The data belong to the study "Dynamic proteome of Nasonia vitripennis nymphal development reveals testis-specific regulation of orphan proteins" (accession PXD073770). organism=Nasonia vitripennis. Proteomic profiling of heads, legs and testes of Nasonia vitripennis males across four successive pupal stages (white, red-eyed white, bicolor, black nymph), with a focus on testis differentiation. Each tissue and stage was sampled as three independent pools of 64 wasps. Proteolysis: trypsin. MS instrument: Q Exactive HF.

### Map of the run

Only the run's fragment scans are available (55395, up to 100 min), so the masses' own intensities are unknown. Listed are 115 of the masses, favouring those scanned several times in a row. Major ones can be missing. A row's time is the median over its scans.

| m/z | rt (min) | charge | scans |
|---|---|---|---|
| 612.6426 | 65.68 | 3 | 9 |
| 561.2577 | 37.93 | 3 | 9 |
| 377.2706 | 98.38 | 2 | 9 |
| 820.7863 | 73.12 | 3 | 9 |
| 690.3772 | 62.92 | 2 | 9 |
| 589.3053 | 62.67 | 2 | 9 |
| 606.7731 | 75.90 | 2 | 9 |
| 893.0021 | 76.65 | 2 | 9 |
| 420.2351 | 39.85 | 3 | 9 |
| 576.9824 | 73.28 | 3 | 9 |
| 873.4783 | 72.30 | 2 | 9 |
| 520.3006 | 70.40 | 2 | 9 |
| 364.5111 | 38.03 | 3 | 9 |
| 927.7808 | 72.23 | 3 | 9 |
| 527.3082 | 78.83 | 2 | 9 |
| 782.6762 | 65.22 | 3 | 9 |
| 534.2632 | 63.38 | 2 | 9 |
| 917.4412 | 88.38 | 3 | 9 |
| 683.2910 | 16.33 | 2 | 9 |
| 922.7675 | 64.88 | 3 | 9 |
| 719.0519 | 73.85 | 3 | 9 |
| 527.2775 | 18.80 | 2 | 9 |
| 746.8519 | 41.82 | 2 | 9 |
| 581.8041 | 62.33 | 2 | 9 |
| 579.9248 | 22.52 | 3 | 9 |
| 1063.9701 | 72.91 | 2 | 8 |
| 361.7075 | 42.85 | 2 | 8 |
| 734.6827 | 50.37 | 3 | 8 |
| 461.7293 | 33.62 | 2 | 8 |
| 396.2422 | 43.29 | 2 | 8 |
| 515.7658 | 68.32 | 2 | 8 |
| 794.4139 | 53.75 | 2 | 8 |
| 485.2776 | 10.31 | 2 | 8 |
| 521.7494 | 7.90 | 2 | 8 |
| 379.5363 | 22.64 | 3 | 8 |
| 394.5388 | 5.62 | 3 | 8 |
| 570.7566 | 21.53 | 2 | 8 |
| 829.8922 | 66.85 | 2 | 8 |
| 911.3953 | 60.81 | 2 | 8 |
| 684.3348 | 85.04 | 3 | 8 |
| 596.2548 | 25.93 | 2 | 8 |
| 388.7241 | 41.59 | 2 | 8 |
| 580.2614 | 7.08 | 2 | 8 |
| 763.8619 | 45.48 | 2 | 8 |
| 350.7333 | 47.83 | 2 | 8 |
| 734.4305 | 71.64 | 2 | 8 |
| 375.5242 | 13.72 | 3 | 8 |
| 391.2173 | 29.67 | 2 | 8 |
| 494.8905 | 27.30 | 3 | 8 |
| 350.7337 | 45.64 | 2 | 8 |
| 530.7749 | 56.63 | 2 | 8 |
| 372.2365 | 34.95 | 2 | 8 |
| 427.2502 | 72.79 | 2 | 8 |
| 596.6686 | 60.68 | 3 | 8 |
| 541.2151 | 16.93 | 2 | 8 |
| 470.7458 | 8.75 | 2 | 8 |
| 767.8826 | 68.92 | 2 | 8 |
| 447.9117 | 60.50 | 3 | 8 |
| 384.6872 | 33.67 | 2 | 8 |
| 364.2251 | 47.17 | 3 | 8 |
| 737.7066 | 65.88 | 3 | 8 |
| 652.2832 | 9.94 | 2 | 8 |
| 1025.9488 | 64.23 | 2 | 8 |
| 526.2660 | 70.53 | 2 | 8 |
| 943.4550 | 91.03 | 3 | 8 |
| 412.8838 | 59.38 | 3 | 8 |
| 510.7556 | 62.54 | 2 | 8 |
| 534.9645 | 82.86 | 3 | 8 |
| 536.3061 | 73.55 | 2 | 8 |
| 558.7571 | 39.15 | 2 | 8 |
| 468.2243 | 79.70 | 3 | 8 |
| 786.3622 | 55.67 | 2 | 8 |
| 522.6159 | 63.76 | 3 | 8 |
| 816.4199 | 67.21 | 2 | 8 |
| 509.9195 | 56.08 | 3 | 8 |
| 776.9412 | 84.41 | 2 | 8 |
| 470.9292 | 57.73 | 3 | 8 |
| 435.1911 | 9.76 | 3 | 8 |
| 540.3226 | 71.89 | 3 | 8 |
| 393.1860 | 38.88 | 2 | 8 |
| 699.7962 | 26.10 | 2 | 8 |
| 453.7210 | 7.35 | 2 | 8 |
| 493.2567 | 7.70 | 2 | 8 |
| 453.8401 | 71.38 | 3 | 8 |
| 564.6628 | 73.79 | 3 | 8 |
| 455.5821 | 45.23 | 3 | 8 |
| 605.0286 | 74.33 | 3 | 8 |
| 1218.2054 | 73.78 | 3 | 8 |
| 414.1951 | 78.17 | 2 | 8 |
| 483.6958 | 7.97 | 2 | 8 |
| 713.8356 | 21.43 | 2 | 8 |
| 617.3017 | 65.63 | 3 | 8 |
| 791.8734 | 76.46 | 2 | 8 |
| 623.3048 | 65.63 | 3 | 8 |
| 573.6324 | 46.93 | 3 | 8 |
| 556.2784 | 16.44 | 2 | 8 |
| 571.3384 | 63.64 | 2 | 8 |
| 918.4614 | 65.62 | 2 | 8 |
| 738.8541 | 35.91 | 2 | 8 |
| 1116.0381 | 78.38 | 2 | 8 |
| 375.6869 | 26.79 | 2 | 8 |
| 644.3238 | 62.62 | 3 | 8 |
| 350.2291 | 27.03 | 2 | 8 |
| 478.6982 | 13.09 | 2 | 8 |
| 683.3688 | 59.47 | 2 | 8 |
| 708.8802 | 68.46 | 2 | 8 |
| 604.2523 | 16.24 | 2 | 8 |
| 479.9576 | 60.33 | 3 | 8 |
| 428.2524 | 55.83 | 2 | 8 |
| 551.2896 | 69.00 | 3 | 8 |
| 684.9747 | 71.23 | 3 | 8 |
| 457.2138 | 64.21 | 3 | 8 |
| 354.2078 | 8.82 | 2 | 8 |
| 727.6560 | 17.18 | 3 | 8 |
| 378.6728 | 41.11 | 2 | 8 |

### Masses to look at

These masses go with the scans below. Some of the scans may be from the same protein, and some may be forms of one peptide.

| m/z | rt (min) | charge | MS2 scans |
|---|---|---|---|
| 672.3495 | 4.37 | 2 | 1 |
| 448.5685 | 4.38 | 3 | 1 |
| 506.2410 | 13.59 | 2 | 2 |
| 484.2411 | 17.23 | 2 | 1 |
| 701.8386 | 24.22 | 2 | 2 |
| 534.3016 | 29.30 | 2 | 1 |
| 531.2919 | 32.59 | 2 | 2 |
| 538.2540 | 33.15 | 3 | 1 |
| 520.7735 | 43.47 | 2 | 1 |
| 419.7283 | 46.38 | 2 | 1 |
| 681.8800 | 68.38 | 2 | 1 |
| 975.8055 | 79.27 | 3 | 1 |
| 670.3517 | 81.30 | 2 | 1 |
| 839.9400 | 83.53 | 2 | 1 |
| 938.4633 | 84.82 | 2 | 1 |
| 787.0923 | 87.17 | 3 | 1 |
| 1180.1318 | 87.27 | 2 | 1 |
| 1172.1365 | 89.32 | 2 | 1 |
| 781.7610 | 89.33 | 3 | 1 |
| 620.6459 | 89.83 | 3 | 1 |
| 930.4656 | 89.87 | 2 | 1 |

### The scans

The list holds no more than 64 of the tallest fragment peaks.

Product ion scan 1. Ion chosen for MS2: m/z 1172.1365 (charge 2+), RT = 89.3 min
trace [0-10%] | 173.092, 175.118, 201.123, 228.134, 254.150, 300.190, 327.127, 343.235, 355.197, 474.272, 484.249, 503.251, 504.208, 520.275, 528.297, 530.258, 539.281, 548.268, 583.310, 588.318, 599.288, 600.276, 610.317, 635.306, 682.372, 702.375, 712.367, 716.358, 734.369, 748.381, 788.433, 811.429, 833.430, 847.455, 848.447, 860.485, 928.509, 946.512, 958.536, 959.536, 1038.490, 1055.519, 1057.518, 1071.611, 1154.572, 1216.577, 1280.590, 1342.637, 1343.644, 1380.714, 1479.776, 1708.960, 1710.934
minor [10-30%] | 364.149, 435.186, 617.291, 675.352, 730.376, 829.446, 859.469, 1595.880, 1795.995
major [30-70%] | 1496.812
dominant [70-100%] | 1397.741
Call: ATFDISLVVPNDLVALSNMPVK (prob. 99%)
Source protein: Aminopeptidase (A0A7M7H8G4)
Peaks accounted for: b2 (173.092), int IS (201.123), int SLV (300.190), int PND (327.127), y3 (343.235), int TFD (364.149), b4 (435.186), y4 (474.272), a5 (520.275), b5-H2O (530.258), int PNDLV (539.281), b5 (548.268), y5 (588.318), int PNDLVA (610.317), b6-H2O (617.291), b6 (635.306), y6 (675.352), b7-H2O (730.376), b7 (748.381), y7 (788.433), b8-H2O (829.446), b8 (847.455), y8 (859.469), b9-H2O (928.509), b9 (946.512), y9 (958.536), y9 isotope (959.536), y10 (1071.611), y13-NH3 (1380.714), y13 (1397.741), y14-NH3 (1479.776), y14 (1496.812), y15 (1595.880), y16 (1708.960), y17 (1795.995)

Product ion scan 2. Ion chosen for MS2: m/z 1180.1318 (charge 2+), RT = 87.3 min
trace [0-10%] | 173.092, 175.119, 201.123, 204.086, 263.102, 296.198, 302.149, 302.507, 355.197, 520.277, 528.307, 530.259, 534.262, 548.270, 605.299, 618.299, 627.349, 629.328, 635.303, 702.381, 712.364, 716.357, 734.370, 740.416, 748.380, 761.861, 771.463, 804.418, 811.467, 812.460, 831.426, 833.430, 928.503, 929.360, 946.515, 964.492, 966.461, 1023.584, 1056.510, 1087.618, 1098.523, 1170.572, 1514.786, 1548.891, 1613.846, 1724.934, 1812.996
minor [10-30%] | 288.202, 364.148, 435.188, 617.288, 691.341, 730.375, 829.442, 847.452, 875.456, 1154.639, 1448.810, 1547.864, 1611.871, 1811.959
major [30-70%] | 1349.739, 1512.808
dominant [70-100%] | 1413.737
Relative to scan 1, the neutral mass is about 15.99 Da heavier. The peaks in common include scan 1's b2, b4, b5, b6, b7, b8 and b9. Moved by the same mass: that scan's y6 to 691.341, y7 to 804.418, y8 to 875.456, y10 to 1087.618, y13 to 1413.737.
Call: ATFDISLVVPNDLVALSNM(+15.99)PVK (prob. 99%)
Source protein: Aminopeptidase (A0A7M7H8G4)
Peaks accounted for: b2 (173.092), int IS (201.123), int FD (263.102), int VVP (296.198), b3-H2O (302.149), int TFD (364.148), b4 (435.188), a5 (520.277), b5-H2O (530.259), b5 (548.270), b6-H2O (617.288), b6 (635.303), y6 (691.341), b7-H2O (730.375), b7 (748.380), y7 (804.418), y8-CH4SO (811.467), b8-H2O (829.442), b8 (847.452), y8 (875.456), b9-H2O (928.503), b9 (946.515), y10 (1087.618), y13-CH4SO (1349.739), y13 (1413.737), y14-CH4SO (1448.810), y14 (1512.808), y15-CH4SO (1547.864), y15 (1611.871), y16 (1724.934), y17 (1811.959)

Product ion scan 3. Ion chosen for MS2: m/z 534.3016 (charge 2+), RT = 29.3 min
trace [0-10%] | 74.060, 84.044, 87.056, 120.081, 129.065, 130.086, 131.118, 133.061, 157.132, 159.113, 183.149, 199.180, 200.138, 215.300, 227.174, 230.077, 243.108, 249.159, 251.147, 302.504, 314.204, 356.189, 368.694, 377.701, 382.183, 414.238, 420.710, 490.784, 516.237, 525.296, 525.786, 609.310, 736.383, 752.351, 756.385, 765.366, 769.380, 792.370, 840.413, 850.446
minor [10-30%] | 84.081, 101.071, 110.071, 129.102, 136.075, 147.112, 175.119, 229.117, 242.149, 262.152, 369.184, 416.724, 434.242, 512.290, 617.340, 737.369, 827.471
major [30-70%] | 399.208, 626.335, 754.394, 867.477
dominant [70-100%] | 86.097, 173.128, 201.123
Call: SLLQNIHSR (prob. 99%)
Source protein: Aminopeptidase (A0A7M7H8G4)
Peaks accounted for: imm. Q-NH3 (84.044), imm. L/I (86.097), imm. N (87.056), imm. Q (101.071), imm. H (110.071), a2 (173.128), y1 (175.119), int LL-CO (199.180), b2 (201.123), int LL (227.174), int LQ (242.149), int QN (243.108), y2 (262.152), b3 (314.204), int LQN (356.189), y6-H2O 2+ (368.694), y6-NH3 2+ (369.184), y6 2+ (377.701), y3-NH3 (382.183), y3 (399.208), y7 2+ (434.242), y8 2+ (490.784), y4 (512.290), precursor-H2O 2+ (525.296), precursor-NH3 2+ (525.786), y5-NH3 (609.310), y5 (626.335), y6-H2O (736.383), y6-NH3 (737.369), y6 (754.394), y7-NH3 (850.446), y7 (867.477)

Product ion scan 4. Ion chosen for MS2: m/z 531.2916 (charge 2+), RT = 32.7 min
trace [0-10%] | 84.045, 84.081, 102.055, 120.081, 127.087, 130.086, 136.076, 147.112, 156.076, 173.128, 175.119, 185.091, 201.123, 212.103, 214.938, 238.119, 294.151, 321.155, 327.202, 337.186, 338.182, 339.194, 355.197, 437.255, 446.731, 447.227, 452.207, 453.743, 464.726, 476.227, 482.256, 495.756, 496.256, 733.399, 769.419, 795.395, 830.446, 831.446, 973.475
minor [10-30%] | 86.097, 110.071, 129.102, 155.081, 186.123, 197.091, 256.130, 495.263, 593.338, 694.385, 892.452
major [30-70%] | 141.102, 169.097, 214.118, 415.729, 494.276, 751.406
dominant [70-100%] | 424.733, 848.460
Call: VNPGTVGVYR (prob. 99%)
Source protein: Aminopeptidase (A0A7M7H8G4)
Peaks accounted for: int PG-CO (127.087), imm. Y (136.076), int PG (155.081), int TV-CO (173.128), y1 (175.119), a2 (186.123), b2-NH3 (197.091), int TV (201.123), int NP (212.103), b2 (214.118), int PGT-H2O (238.119), int PGT (256.130), y2-NH3 (321.155), y2 (338.182), int PGTV (355.197), y8-H2O 2+ (415.729), y8 2+ (424.733), y3 (437.255), b5-NH3 (452.207), y4 (494.276), y5 (593.338), y6 (694.385), y7-H2O (733.399), y7 (751.406), y8-H2O (830.446), y8-NH3 (831.446), y8 (848.460)

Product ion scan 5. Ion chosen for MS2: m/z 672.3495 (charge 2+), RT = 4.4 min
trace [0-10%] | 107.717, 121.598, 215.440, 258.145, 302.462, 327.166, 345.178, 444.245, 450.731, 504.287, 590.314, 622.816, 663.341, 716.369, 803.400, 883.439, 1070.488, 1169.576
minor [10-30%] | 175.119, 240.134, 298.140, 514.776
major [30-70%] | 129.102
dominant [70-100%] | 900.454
Call: VSEKPSPDSNKR (prob. 99%)
Source protein: Aminopeptidase (A0A7M7H8G4)
Peaks accounted for: y1 (175.119), int EK-H2O (240.134), int EK (258.145), b3-H2O (298.140), int SEK-H2O (327.166), int SEK (345.178), b4 (444.245), y8 2+ (450.731), y4 (504.287), y9 2+ (514.776), y11 2+ (622.816), precursor-H2O 2+ (663.341), y6 (716.369), y7 (803.400), y8 (900.454), b11 (1169.576)

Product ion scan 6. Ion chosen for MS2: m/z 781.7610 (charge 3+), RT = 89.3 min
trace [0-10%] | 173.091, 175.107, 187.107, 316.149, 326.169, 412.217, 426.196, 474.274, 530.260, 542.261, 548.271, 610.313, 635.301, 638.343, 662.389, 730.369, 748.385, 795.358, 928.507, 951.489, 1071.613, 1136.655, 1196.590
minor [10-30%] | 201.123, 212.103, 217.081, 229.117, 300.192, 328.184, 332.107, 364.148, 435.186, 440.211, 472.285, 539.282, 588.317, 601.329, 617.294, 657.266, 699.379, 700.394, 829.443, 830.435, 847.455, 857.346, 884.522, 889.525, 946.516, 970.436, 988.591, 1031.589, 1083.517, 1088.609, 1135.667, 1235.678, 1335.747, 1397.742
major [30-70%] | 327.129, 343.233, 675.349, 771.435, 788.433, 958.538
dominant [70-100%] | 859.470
Same neutral mass as scan 1, at another charge and at about the same time. Recurring here: that scan's y4, y5, y6, y7, y8, y9, y10 and y13.
Call: ATFDISLVVPNDLVALSNMPVK (prob. 99%)
Source protein: Aminopeptidase (A0A7M7H8G4)
Peaks accounted for: b2 (173.091), int IS (201.123), int PN (212.103), int SLV (300.192), int DIS (316.149), int PND (327.129), y3 (343.233), int TFD (364.148), int VPND (426.196), b4 (435.186), int PNDL (440.211), y4 (474.274), b5-H2O (530.260), int PNDLV (539.282), b5 (548.271), y5 (588.317), b6-H2O (617.294), b6 (635.301), y6 (675.349), y13 2+ (699.379), b7-H2O (730.369), b7 (748.385), y7 (788.433), b8-H2O (829.443), b8 (847.455), y8 (859.470), b9-H2O (928.507), b9 (946.516), y9 (958.538), y10 (1071.613), y13 (1397.742)
Looks chimeric with: LDVFGFLAVEPLSR/2 at m/z 781.93, with b2 (229.117), b3 (328.184), y4 (472.285), y5 (601.329), y6 (700.394), y7 (771.435), y8 (884.522), y9 (1031.589), y10 (1088.609), y11 (1235.678)

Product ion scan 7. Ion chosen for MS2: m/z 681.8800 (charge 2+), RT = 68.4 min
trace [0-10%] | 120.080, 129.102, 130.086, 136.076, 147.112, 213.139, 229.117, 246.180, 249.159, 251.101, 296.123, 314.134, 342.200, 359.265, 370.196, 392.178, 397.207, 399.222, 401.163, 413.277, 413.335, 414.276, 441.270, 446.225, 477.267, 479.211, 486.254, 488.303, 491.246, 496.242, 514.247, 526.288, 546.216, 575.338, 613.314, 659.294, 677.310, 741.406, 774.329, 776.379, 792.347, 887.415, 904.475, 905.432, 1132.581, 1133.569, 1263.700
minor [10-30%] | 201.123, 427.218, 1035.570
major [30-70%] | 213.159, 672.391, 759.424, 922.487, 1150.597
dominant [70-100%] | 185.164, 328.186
Call: VIDLYSPSEIVK (prob. 99%)
Source protein: Small ribosomal subunit protein uS10 (100115087, A0A7M7G722)
Peaks accounted for: y1-H2O (129.102), y1-NH3 (130.086), imm. Y (136.076), y1 (147.112), a2 (185.164), int ID-CO (201.123), b2 (213.159), int ID (229.117), y2 (246.180), int YS (251.101), int PSE-H2O (296.123), int PSE (314.134), b3 (328.186), int IDL (342.200), y3 (359.265), int DLY (392.178), int SPSE (401.163), a4 (413.277), int PSEI (427.218), b4 (441.270), int DLYS (479.211), y4 (488.303), int PSEIV (526.288), y5 (575.338), y6 (672.391), y7-H2O (741.406), y7 (759.424), y8-H2O (904.475), y8 (922.487), y9 (1035.570), y10-H2O (1132.581), y10-NH3 (1133.569), y10 (1150.597)

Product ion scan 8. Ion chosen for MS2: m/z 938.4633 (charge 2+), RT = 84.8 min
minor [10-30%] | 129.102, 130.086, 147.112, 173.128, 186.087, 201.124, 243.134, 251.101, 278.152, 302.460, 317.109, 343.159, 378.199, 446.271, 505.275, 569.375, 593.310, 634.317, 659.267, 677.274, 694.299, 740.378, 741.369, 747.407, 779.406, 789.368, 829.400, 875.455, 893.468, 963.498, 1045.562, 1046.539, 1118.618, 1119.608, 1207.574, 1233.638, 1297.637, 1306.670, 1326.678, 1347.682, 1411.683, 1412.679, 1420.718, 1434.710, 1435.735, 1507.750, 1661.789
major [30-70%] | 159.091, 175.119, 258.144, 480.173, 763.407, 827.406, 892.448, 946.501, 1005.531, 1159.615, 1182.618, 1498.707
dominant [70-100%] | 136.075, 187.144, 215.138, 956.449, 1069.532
Call: TLYSNDLLESFM(+15.99)SAIR (prob. 99%)
Source protein: Aminopeptidase (A0A7M7H8G4)
Peaks accounted for: imm. Y (136.075), y1 (175.119), a2 (187.144), b2 (215.138), int LE (243.134), int YS (251.101), int SND (317.109), int NDL (343.159), b3 (378.199), y4 (446.271), int YSND (480.173), y5 (593.310), b6-NH3 (677.274), b6 (694.299), y6 (740.378), y7-CH4SO (763.407), b7-H2O (789.368), y7 (827.406), y8-CH4SO (892.448), y8 (956.449), y9-CH4SO (1005.531), y9 (1069.532), y10-CH4SO (1118.618), y10 (1182.618), y11-CH4SO (1233.638), y11 (1297.637), y12-CH4SO (1347.682), y12 (1411.683), y12 isotope (1412.679), y13-CH4SO (1434.710), y13 (1498.707), y14 (1661.789)

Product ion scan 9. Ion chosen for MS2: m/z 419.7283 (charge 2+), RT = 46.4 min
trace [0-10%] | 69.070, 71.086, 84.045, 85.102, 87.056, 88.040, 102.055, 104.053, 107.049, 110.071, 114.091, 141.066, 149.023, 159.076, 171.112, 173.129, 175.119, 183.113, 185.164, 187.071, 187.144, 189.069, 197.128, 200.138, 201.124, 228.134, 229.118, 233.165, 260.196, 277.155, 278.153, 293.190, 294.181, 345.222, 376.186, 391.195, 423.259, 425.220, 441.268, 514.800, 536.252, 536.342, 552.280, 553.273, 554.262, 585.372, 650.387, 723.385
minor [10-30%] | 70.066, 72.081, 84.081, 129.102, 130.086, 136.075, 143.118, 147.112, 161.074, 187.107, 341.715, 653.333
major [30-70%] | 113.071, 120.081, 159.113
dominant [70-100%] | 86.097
Call: GMNLYLK (prob. 99%)
Source protein: Aminopeptidase (A0A7M7H8G4)
Peaks accounted for: imm. K-NH3 (84.081), imm. L/I (86.097), imm. N (87.056), imm. M (104.053), y1-H2O (129.102), y1-NH3 (130.086), imm. Y (136.075), y1 (147.112), a2 (161.074), b2 (189.069), y2 (260.196), int NLY (391.195), y3 (423.259), y4 (536.342), y5 (650.387)

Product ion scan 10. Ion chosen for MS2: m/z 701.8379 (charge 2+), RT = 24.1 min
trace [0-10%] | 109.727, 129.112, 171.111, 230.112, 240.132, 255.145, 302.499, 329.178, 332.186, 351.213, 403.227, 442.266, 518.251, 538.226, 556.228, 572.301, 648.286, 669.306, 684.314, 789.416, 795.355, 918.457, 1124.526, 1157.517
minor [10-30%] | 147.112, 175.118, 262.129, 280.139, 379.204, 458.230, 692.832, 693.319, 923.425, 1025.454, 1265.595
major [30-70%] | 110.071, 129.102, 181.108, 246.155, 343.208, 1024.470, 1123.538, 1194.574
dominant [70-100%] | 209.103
Call: HAAVTQFEASDAR (prob. 99%)
Source protein: Aminopeptidase (A0A7M7H8G4)
Peaks accounted for: imm. H (110.071), imm. R (129.112), int AV (171.111), y1 (175.118), a2 (181.108), b2 (209.103), int TQ (230.112), y2 (246.155), b3-H2O (262.129), b3 (280.139), int VTQ (329.178), a4 (351.213), b4 (379.204), y6 (648.286), precursor-H2O 2+ (692.832), precursor-NH3 2+ (693.319), y7 (795.355), y8 (923.425), y9 (1024.470), b10-NH3 (1025.454), y10 (1123.538), b11 (1157.517), y11 (1194.574), y12 (1265.595)

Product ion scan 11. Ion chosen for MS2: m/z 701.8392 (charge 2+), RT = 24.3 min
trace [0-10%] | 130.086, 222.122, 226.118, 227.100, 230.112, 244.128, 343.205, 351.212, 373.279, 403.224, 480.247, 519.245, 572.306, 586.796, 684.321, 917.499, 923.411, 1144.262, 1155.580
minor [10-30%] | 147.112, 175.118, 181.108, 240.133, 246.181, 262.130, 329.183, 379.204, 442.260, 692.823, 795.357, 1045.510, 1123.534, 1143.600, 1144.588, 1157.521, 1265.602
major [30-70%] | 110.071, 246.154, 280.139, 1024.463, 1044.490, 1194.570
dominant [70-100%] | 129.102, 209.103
The same precursor as scan 10 and at about the same time. Shared peaks include scan 10's y1, y2, y7, y8, y9, y10, y11 and y12.
Call: HAAVTQFEASDAR (prob. 99%)
Source protein: Aminopeptidase (A0A7M7H8G4)
Peaks accounted for: imm. H (110.071), y1 (175.118), a2 (181.108), b2 (209.103), int TQ (230.112), y2 (246.154), b3-H2O (262.130), b3 (280.139), a4 (351.212), b4 (379.204), b5 (480.247), y5 (519.245), precursor-H2O 2+ (692.823), y7 (795.357), y8 (923.411), y9 (1024.463), y10 (1123.534), b11 (1157.521), y11 (1194.570), y12 (1265.602)

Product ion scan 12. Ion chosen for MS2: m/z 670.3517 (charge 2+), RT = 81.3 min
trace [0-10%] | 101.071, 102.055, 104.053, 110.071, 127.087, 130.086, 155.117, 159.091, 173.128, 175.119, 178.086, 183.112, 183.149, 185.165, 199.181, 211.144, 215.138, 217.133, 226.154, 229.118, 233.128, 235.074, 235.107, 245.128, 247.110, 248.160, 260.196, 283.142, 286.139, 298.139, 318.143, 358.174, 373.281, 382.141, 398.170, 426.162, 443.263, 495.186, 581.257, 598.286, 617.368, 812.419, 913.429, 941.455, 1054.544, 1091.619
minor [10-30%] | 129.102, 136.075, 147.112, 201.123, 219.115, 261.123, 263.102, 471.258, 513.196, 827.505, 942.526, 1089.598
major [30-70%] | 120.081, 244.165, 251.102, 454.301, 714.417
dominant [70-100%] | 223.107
Call: SYFDIPYPLPK (prob. 99%)
Source protein: Aminopeptidase (A0A7M7H8G4)
Peaks accounted for: imm. F (120.081), y1-H2O (129.102), y1-NH3 (130.086), imm. Y (136.075), y1 (147.112), int IP-CO (183.149), int DI-CO (201.123), int IP (211.144), a2 (223.107), y2-H2O (226.154), int DI (229.118), int PY-CO (233.128), int FD-CO (235.107), y2 (244.165), b2 (251.102), int PY (261.123), int FD (263.102), int PYP (358.174), b3 (398.170), int YFD (426.162), y4 (454.301), int IPYP (471.258), b4-H2O (495.186), b4 (513.196), y5 (617.368), y6 (714.417), y7 (827.505), y8 (942.526), y9 (1089.598)

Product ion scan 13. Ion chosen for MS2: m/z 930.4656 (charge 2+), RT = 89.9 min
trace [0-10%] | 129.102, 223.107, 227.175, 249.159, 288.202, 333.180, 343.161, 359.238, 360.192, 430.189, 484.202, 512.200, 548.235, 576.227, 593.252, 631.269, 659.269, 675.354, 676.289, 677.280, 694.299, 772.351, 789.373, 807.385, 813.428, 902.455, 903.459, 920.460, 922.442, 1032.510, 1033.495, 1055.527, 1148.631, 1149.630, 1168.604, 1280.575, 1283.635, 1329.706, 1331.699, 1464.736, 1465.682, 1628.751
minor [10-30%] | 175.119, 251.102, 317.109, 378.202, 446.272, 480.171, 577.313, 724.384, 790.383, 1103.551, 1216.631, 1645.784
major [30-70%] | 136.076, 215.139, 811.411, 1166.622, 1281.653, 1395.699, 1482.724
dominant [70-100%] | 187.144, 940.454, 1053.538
Against scan 8, this peptide measures about 16.00 Da lighter. The peaks in common include that scan's b2, b3, b6, y1 and y4. Moved by the same mass: scan 8's y5 to 577.313, y6 to 724.384, y7 to 811.411, y8 to 940.454, y9 to 1053.538.
Call: TLYSNDLLESFMSAIR (prob. 99%)
Source protein: Aminopeptidase (A0A7M7H8G4)
Peaks accounted for: imm. Y (136.076), y1 (175.119), a2 (187.144), b2 (215.139), int YS-CO (223.107), int LL (227.175), int YS (251.102), y2 (288.202), int SND (317.109), int NDL (343.161), y3 (359.238), b3-H2O (360.192), b3 (378.202), y4 (446.272), int YSND (480.171), y5 (577.313), b6-H2O (676.289), b6-NH3 (677.280), b6 (694.299), y6 (724.384), b7-H2O (789.373), b7 (807.385), y7 (811.411), b8-H2O (902.455), b8 (920.460), y8-H2O (922.442), y8 (940.454), y9 (1053.538), y10 (1166.622), y11 (1281.653), y12 (1395.699), y13-NH3 (1465.682), y13 (1482.724), y14-NH3 (1628.751), y14 (1645.784)
Looks chimeric with: QEDGVLIAEIDLNLC(+57.02)R/2 at m/z 929.48, with y6 (790.383), y8 (1032.510), y9 (1103.551), y10 (1216.631)

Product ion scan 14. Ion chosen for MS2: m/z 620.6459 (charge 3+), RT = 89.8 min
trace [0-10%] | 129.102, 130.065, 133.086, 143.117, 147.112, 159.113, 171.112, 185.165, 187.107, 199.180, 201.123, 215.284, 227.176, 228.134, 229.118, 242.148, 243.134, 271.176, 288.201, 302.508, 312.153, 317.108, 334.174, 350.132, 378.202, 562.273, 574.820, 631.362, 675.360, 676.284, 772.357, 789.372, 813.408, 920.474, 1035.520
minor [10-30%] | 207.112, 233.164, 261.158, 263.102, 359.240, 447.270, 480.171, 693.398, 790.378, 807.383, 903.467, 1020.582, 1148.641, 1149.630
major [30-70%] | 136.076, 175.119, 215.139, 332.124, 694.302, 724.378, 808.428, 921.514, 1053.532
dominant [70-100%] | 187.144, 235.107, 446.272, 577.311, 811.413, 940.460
The same neutral mass as scan 13, in a different charge state and at about the same time. Shared peaks include that scan's y2, y3, y4, y5, y6, y7, y8 and y9.
Call: TLYSNDLLESFMSAIR (prob. 99%)
Source protein: Aminopeptidase (A0A7M7H8G4)
Peaks accounted for: imm. Y (136.076), y1 (175.119), a2 (187.144), int LL-CO (199.180), int DL-CO (201.123), int SF-CO (207.112), b2 (215.139), int LL (227.176), int DL (229.118), int SF (235.107), int LE (243.134), y2-NH3 (271.176), y2 (288.201), int SND (317.108), y3 (359.240), b3 (378.202), y4 (446.272), int YSND (480.171), y10-H2O 2+ (574.820), y5 (577.311), b6-H2O (676.284), b6 (694.302), y6 (724.378), b7-H2O (789.372), b7 (807.383), y7 (811.413), b8 (920.474), y8 (940.460), y9-H2O (1035.520), y9 (1053.532)
Looks chimeric with: DFSVFLGAVIDATAFKR/3 at m/z 619.67, with b2 (263.102), b3 (350.132), y6 (693.398), y7 (808.428), y8 (921.514), y9 (1020.582), y11 (1148.641)

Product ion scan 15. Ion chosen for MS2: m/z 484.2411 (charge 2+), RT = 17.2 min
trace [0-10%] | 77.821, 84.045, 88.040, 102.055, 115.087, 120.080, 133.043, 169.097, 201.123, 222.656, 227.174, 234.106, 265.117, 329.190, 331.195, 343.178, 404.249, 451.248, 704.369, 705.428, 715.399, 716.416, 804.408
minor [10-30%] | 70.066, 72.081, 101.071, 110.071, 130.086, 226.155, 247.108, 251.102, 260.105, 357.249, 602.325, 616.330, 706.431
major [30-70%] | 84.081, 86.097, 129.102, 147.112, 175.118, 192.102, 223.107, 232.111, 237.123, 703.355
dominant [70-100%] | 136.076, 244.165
Call: YTSPDGTVK (prob. 99%)
Source protein: Aminopeptidase (A0A7M7H8G4)
Peaks accounted for: imm. P (70.066), imm. V (72.081), imm. K-NH3 (84.081), imm. D (88.040), y1-H2O (129.102), y1-NH3 (130.086), imm. Y (136.076), y1 (147.112), a2 (237.123), b2-H2O (247.108), b2 (265.117), y7-H2O 2+ (343.178), y4 (404.249), y6 (616.330), y7 (703.355), y8 (804.408)

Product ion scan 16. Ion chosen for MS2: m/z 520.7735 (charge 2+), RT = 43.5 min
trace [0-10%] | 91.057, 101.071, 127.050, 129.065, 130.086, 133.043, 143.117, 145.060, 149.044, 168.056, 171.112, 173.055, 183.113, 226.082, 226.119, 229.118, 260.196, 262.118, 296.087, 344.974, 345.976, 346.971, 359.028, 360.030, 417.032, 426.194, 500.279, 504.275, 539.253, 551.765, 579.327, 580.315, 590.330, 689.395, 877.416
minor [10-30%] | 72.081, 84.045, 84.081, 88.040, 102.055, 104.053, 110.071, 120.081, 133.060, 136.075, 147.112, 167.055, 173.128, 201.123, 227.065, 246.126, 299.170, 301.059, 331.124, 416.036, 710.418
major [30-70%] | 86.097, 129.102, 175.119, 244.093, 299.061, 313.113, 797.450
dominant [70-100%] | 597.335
Call: DQSLPPLDR (prob. 85%)
Source protein: Aminopeptidase (A0A7M7H8G4)
Peaks accounted for: imm. Q-NH3 (84.045), imm. L/I (86.097), a1 (88.040), imm. Q (101.071), int SL-CO (173.128), y1 (175.119), int SL-H2O (183.113), int SL (201.123), b2-H2O (226.082), b2-NH3 (227.065), int LD (229.118), b2 (244.093), y5 2+ (299.170), b3-H2O (313.113), b3 (331.124), b4-H2O (426.194), y4 (500.279), y5-H2O (579.327), y5 (597.335), y6 (710.418), y7 (797.450)

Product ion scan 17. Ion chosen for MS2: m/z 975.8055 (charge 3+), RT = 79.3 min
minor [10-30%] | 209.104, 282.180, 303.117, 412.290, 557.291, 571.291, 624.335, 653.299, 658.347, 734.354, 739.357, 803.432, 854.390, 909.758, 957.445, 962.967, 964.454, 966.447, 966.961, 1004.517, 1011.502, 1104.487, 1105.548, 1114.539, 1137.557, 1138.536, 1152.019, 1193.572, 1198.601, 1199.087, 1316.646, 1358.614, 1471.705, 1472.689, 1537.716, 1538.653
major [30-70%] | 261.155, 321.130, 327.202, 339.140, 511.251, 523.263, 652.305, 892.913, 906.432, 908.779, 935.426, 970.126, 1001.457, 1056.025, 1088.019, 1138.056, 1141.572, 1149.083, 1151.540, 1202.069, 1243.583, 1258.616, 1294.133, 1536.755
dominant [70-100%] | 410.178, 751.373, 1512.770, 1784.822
Call: NSHAIEVPVGHPSEIDEIFDDISYNK (prob. 99%)
Source protein: Aminopeptidase (A0A7M7H8G4)
Peaks accounted for: int HA (209.104), y2 (261.155), b3-H2O (321.130), b3 (339.140), b4 (410.178), y4 (511.251), b5 (523.263), b11 2+ (571.291), y5 (624.335), b6 (652.305), b7-NH3 (734.354), y6 (739.357), b7 (751.373), y7 (854.390), y15 2+ (892.913), b17 2+ (906.432), y24 3+ (908.779), b18 2+ (962.967), precursor-NH3 3+ (970.126), y8 (1001.457), b10 (1004.517), y19 2+ (1088.019), y9 (1114.539), y20 2+ (1137.557), y20 2+ isotope (1138.056), b11 (1141.572), b21 2+ (1151.540), y21 2+ (1202.069), y10 (1243.583), y22 2+ (1258.616), y23 2+ (1294.133), y11 (1358.614), y12 (1471.705), y15 (1784.822)

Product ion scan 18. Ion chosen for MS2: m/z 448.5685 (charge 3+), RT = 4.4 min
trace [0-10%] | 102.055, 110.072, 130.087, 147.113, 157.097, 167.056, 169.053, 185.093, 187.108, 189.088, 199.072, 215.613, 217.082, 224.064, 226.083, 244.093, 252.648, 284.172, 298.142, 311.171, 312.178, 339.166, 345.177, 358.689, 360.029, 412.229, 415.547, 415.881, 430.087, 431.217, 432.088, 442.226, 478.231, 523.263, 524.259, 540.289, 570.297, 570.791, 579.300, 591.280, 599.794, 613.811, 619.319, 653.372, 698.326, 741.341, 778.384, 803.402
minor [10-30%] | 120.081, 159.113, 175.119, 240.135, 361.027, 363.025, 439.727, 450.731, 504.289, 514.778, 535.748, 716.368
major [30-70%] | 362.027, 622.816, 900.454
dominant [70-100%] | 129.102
The same neutral mass as scan 5, in a different charge state and at about the same time. The peaks in common include that scan's y1, y4, y6, y7, y8, y8 2+, y9 2+ and y11 2+.
Call: VSEKPSPDSNKR (prob. 99%)
Source protein: Aminopeptidase (A0A7M7H8G4)
Peaks accounted for: imm. E (102.055), a2 (159.113), y1 (175.119), b2 (187.108), y4 2+ (252.648), b3-H2O (298.142), int SEK (345.177), y6 2+ (358.689), y11 3+ (415.547), y8 2+ (450.731), y4 (504.289), y9 2+ (514.778), y10-H2O 2+ (570.297), y10-NH3 2+ (570.791), y10 2+ (579.300), y11-H2O 2+ (613.811), y5 (619.319), y11 2+ (622.816), y6 (716.368), y7 (803.402), y8 (900.454)

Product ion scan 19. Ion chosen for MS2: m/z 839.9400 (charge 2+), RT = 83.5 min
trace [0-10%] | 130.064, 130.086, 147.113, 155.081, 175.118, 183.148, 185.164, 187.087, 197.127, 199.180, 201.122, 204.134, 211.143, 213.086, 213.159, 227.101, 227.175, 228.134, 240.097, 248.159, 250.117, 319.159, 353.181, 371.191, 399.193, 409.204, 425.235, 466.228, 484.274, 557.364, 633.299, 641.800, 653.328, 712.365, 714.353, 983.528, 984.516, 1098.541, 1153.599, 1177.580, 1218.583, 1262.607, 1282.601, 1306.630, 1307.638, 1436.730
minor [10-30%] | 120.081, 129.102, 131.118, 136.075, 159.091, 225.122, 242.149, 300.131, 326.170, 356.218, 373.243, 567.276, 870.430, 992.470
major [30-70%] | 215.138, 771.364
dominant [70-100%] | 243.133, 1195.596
Call: IELQPDLVGFTFDGK (prob. 99%)
Source protein: Aminopeptidase (A0A7M7H8G4)
Peaks accounted for: imm. F (120.081), y1-H2O (129.102), y1-NH3 (130.086), y1 (147.113), int LV-CO (185.164), y2 (204.134), int PD (213.086), int LV (213.159), a2 (215.138), b2-H2O (225.122), int LQ (242.149), b2 (243.133), y3 (319.159), int PDL (326.170), int ELQ-H2O (353.181), b3 (356.218), int ELQ (371.191), int PDLV (425.235), y4 (466.228), b4 (484.274), y5 (567.276), y12-H2O 2+ (653.328), y7 (771.364), y8 (870.430), y9 (983.528), y10 (1098.541), y11-H2O (1177.580), y11 (1195.596), y12-NH3 (1306.630), y12-NH3 isotope (1307.638), y13 (1436.730)

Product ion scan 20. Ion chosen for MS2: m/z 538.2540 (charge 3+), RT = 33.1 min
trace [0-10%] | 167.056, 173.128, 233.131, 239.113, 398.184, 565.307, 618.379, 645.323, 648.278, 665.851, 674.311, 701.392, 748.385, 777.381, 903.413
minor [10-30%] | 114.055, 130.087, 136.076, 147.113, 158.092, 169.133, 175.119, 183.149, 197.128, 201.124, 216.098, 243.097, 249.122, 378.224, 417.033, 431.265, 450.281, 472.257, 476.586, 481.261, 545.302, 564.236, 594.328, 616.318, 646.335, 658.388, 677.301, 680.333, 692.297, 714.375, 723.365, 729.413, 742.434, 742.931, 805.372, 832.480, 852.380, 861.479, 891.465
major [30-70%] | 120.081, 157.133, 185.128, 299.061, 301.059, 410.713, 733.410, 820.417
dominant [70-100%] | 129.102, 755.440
Call: M(+15.99)LHSYIGDDDFRK (prob. 90%)
Source protein: Aminopeptidase (A0A7M7H8G4)
Peaks accounted for: imm. F (120.081), y1-H2O (129.102), y1-NH3 (130.087), imm. Y (136.076), y1 (147.113), b2-CH4SO (197.128), a2 (233.131), b3 (398.184), y3 (450.281), y4 (565.307), b5 (648.278), y5 (680.333), y7 (852.380)

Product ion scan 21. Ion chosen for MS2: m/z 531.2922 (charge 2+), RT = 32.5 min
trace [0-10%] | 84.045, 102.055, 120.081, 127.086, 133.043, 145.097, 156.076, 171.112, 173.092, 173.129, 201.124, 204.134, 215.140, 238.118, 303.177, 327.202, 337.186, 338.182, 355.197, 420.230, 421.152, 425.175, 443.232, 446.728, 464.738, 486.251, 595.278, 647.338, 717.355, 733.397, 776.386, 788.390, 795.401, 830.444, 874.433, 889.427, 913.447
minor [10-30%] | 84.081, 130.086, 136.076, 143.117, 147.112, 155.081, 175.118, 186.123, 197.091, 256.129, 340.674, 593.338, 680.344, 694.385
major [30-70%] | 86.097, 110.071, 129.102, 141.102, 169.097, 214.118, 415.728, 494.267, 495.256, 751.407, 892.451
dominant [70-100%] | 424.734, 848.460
The same precursor as scan 4 and at about the same time. The peaks in common include that scan's y1, y2, y4, y5, y6, y7, y8 and y8 2+.
Call: VNPGTVGVYR (prob. 99%)
Source protein: Aminopeptidase (A0A7M7H8G4)
Peaks accounted for: int PG-CO (127.086), imm. Y (136.076), int PG (155.081), int TV-CO (173.129), y1 (175.118), a2 (186.123), b2-NH3 (197.091), int TV (201.124), b2 (214.118), int PGT-H2O (238.118), int PGT (256.129), y2 (338.182), int PGTV (355.197), y8-H2O 2+ (415.728), y8 2+ (424.734), y4 (494.267), y5 (593.338), y6 (694.385), y7-H2O (733.397), y7 (751.407), y8-H2O (830.444), y8 (848.460)
Looks chimeric with: YVLRDEHPYC(+57.02)IK/3 at m/z 531.60, with y1 (147.112), y3 (420.230), y5 (680.344), b6 (776.386), b7 (913.447)

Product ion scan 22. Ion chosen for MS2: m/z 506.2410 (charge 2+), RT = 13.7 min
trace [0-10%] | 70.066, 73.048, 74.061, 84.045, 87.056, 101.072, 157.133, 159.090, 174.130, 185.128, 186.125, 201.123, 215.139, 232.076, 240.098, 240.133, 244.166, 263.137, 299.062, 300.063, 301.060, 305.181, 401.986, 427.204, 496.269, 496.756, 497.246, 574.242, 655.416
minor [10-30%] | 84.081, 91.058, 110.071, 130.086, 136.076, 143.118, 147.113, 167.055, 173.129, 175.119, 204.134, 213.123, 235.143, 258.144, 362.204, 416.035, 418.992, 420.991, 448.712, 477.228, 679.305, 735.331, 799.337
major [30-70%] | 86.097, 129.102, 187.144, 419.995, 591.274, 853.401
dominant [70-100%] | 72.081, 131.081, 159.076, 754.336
Call: SAVYNDGTGK (prob. 99%)
Source protein: Aminopeptidase (A0A7M7H8G4)
Peaks accounted for: imm. V (72.081), imm. T (74.061), imm. K-NH3 (84.081), imm. N (87.056), y1-H2O (129.102), y1-NH3 (130.086), a2 (131.081), imm. Y (136.076), y1 (147.113), b2 (159.076), y2-H2O (186.125), y2 (204.134), int VY-CO (235.143), b3-H2O (240.133), b3 (258.144), int VY (263.137), y3 (305.181), y4 (362.204), y8 2+ (427.204), y5 (477.228), y6-NH3 (574.242), y6 (591.274), y7 (754.336), y8 (853.401)

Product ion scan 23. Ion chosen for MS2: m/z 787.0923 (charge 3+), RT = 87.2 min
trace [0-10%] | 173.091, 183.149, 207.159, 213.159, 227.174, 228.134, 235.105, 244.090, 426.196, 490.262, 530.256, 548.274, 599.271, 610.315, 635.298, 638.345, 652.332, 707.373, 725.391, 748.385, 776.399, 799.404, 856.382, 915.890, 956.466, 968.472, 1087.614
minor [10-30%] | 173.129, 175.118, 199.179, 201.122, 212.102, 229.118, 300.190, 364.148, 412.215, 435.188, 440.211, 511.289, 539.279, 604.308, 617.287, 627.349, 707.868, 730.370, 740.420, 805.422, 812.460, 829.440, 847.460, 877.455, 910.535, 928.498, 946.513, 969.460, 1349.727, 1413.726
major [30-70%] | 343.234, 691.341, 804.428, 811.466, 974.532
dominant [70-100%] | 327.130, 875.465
Same neutral mass as scan 2, in a different charge state and at about the same time. Recurring here: that scan's b7, b8, b9, y6, y7, y8, y10 and y13.
Call: ATFDISLVVPNDLVALSNM(+15.99)PVK (prob. 99%)
Source protein: Aminopeptidase (A0A7M7H8G4)
Peaks accounted for: b2 (173.091), int IS-CO (173.129), int IS (201.122), int PN (212.102), int LV (213.159), int DI (229.118), int SLV (300.190), int PND (327.130), y3 (343.234), int TFD (364.148), int VPND (426.196), b4 (435.188), int PNDL (440.211), y4 (490.262), b5-H2O (530.256), int PNDLV (539.279), b5 (548.274), y5 (604.308), int PNDLVA (610.315), b6-H2O (617.287), b6 (635.298), y6 (691.341), y13 2+ (707.373), b7-H2O (730.370), b7 (748.385), y7 (804.428), y8-CH4SO (811.466), b8-H2O (829.440), b8 (847.460), y8 (875.465), y9-CH4SO (910.535), b9-H2O (928.498), b9 (946.513), y9 (974.532), y10 (1087.614), y13 (1413.726)

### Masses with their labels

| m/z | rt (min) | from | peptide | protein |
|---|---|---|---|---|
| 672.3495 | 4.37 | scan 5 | VSEKPSPDSNKR | Aminopeptidase (A0A7M7H8G4) |
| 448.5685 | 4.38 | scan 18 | VSEKPSPDSNKR | Aminopeptidase (A0A7M7H8G4) |
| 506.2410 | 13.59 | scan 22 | SAVYNDGTGK | Aminopeptidase (A0A7M7H8G4) |
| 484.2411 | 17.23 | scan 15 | YTSPDGTVK | Aminopeptidase (A0A7M7H8G4) |
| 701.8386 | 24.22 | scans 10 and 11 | HAAVTQFEASDAR | Aminopeptidase (A0A7M7H8G4) |
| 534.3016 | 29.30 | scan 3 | SLLQNIHSR | Aminopeptidase (A0A7M7H8G4) |
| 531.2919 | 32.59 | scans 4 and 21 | VNPGTVGVYR | Aminopeptidase (A0A7M7H8G4) |
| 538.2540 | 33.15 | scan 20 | M(+15.99)LHSYIGDDDFRK | Aminopeptidase (A0A7M7H8G4) |
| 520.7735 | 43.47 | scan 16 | DQSLPPLDR | Aminopeptidase (A0A7M7H8G4) |
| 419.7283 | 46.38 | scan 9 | GMNLYLK | Aminopeptidase (A0A7M7H8G4) |
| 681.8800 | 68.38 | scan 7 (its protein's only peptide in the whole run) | VIDLYSPSEIVK | Small ribosomal subunit protein uS10 (A0A7M7G722) (rests on one peptide) |
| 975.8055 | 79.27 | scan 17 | NSHAIEVPVGHPSEIDEIFDDISYNK | Aminopeptidase (A0A7M7H8G4) |
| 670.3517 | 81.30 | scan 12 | SYFDIPYPLPK | Aminopeptidase (A0A7M7H8G4) |
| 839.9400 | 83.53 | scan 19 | IELQPDLVGFTFDGK | Aminopeptidase (A0A7M7H8G4) |
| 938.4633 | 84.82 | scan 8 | TLYSNDLLESFM(+15.99)SAIR | Aminopeptidase (A0A7M7H8G4) |
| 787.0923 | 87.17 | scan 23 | ATFDISLVVPNDLVALSNM(+15.99)PVK | Aminopeptidase (A0A7M7H8G4) |
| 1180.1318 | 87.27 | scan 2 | ATFDISLVVPNDLVALSNM(+15.99)PVK | Aminopeptidase (A0A7M7H8G4) |
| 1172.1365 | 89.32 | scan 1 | ATFDISLVVPNDLVALSNMPVK | Aminopeptidase (A0A7M7H8G4) |
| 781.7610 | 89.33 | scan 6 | ATFDISLVVPNDLVALSNMPVK | Aminopeptidase (A0A7M7H8G4) |
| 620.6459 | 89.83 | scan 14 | TLYSNDLLESFMSAIR | Aminopeptidase (A0A7M7H8G4) |
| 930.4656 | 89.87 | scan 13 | TLYSNDLLESFMSAIR | Aminopeptidase (A0A7M7H8G4) |

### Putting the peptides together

- Scans 1, 2, 3, 4, 5, 6, 8, 9, 10, 11, 12, 13, 14, 15, 16, 17, 18, 19, 20, 21, 22 and 23: 14 peptides of Aminopeptidase (A0A7M7H8G4). These scans cover residues 142-156, 181-190, 242-263, 276-297, 370-380, 491-516, 523-542, 584-595, 658-692 and 758-766 of its 989 residues.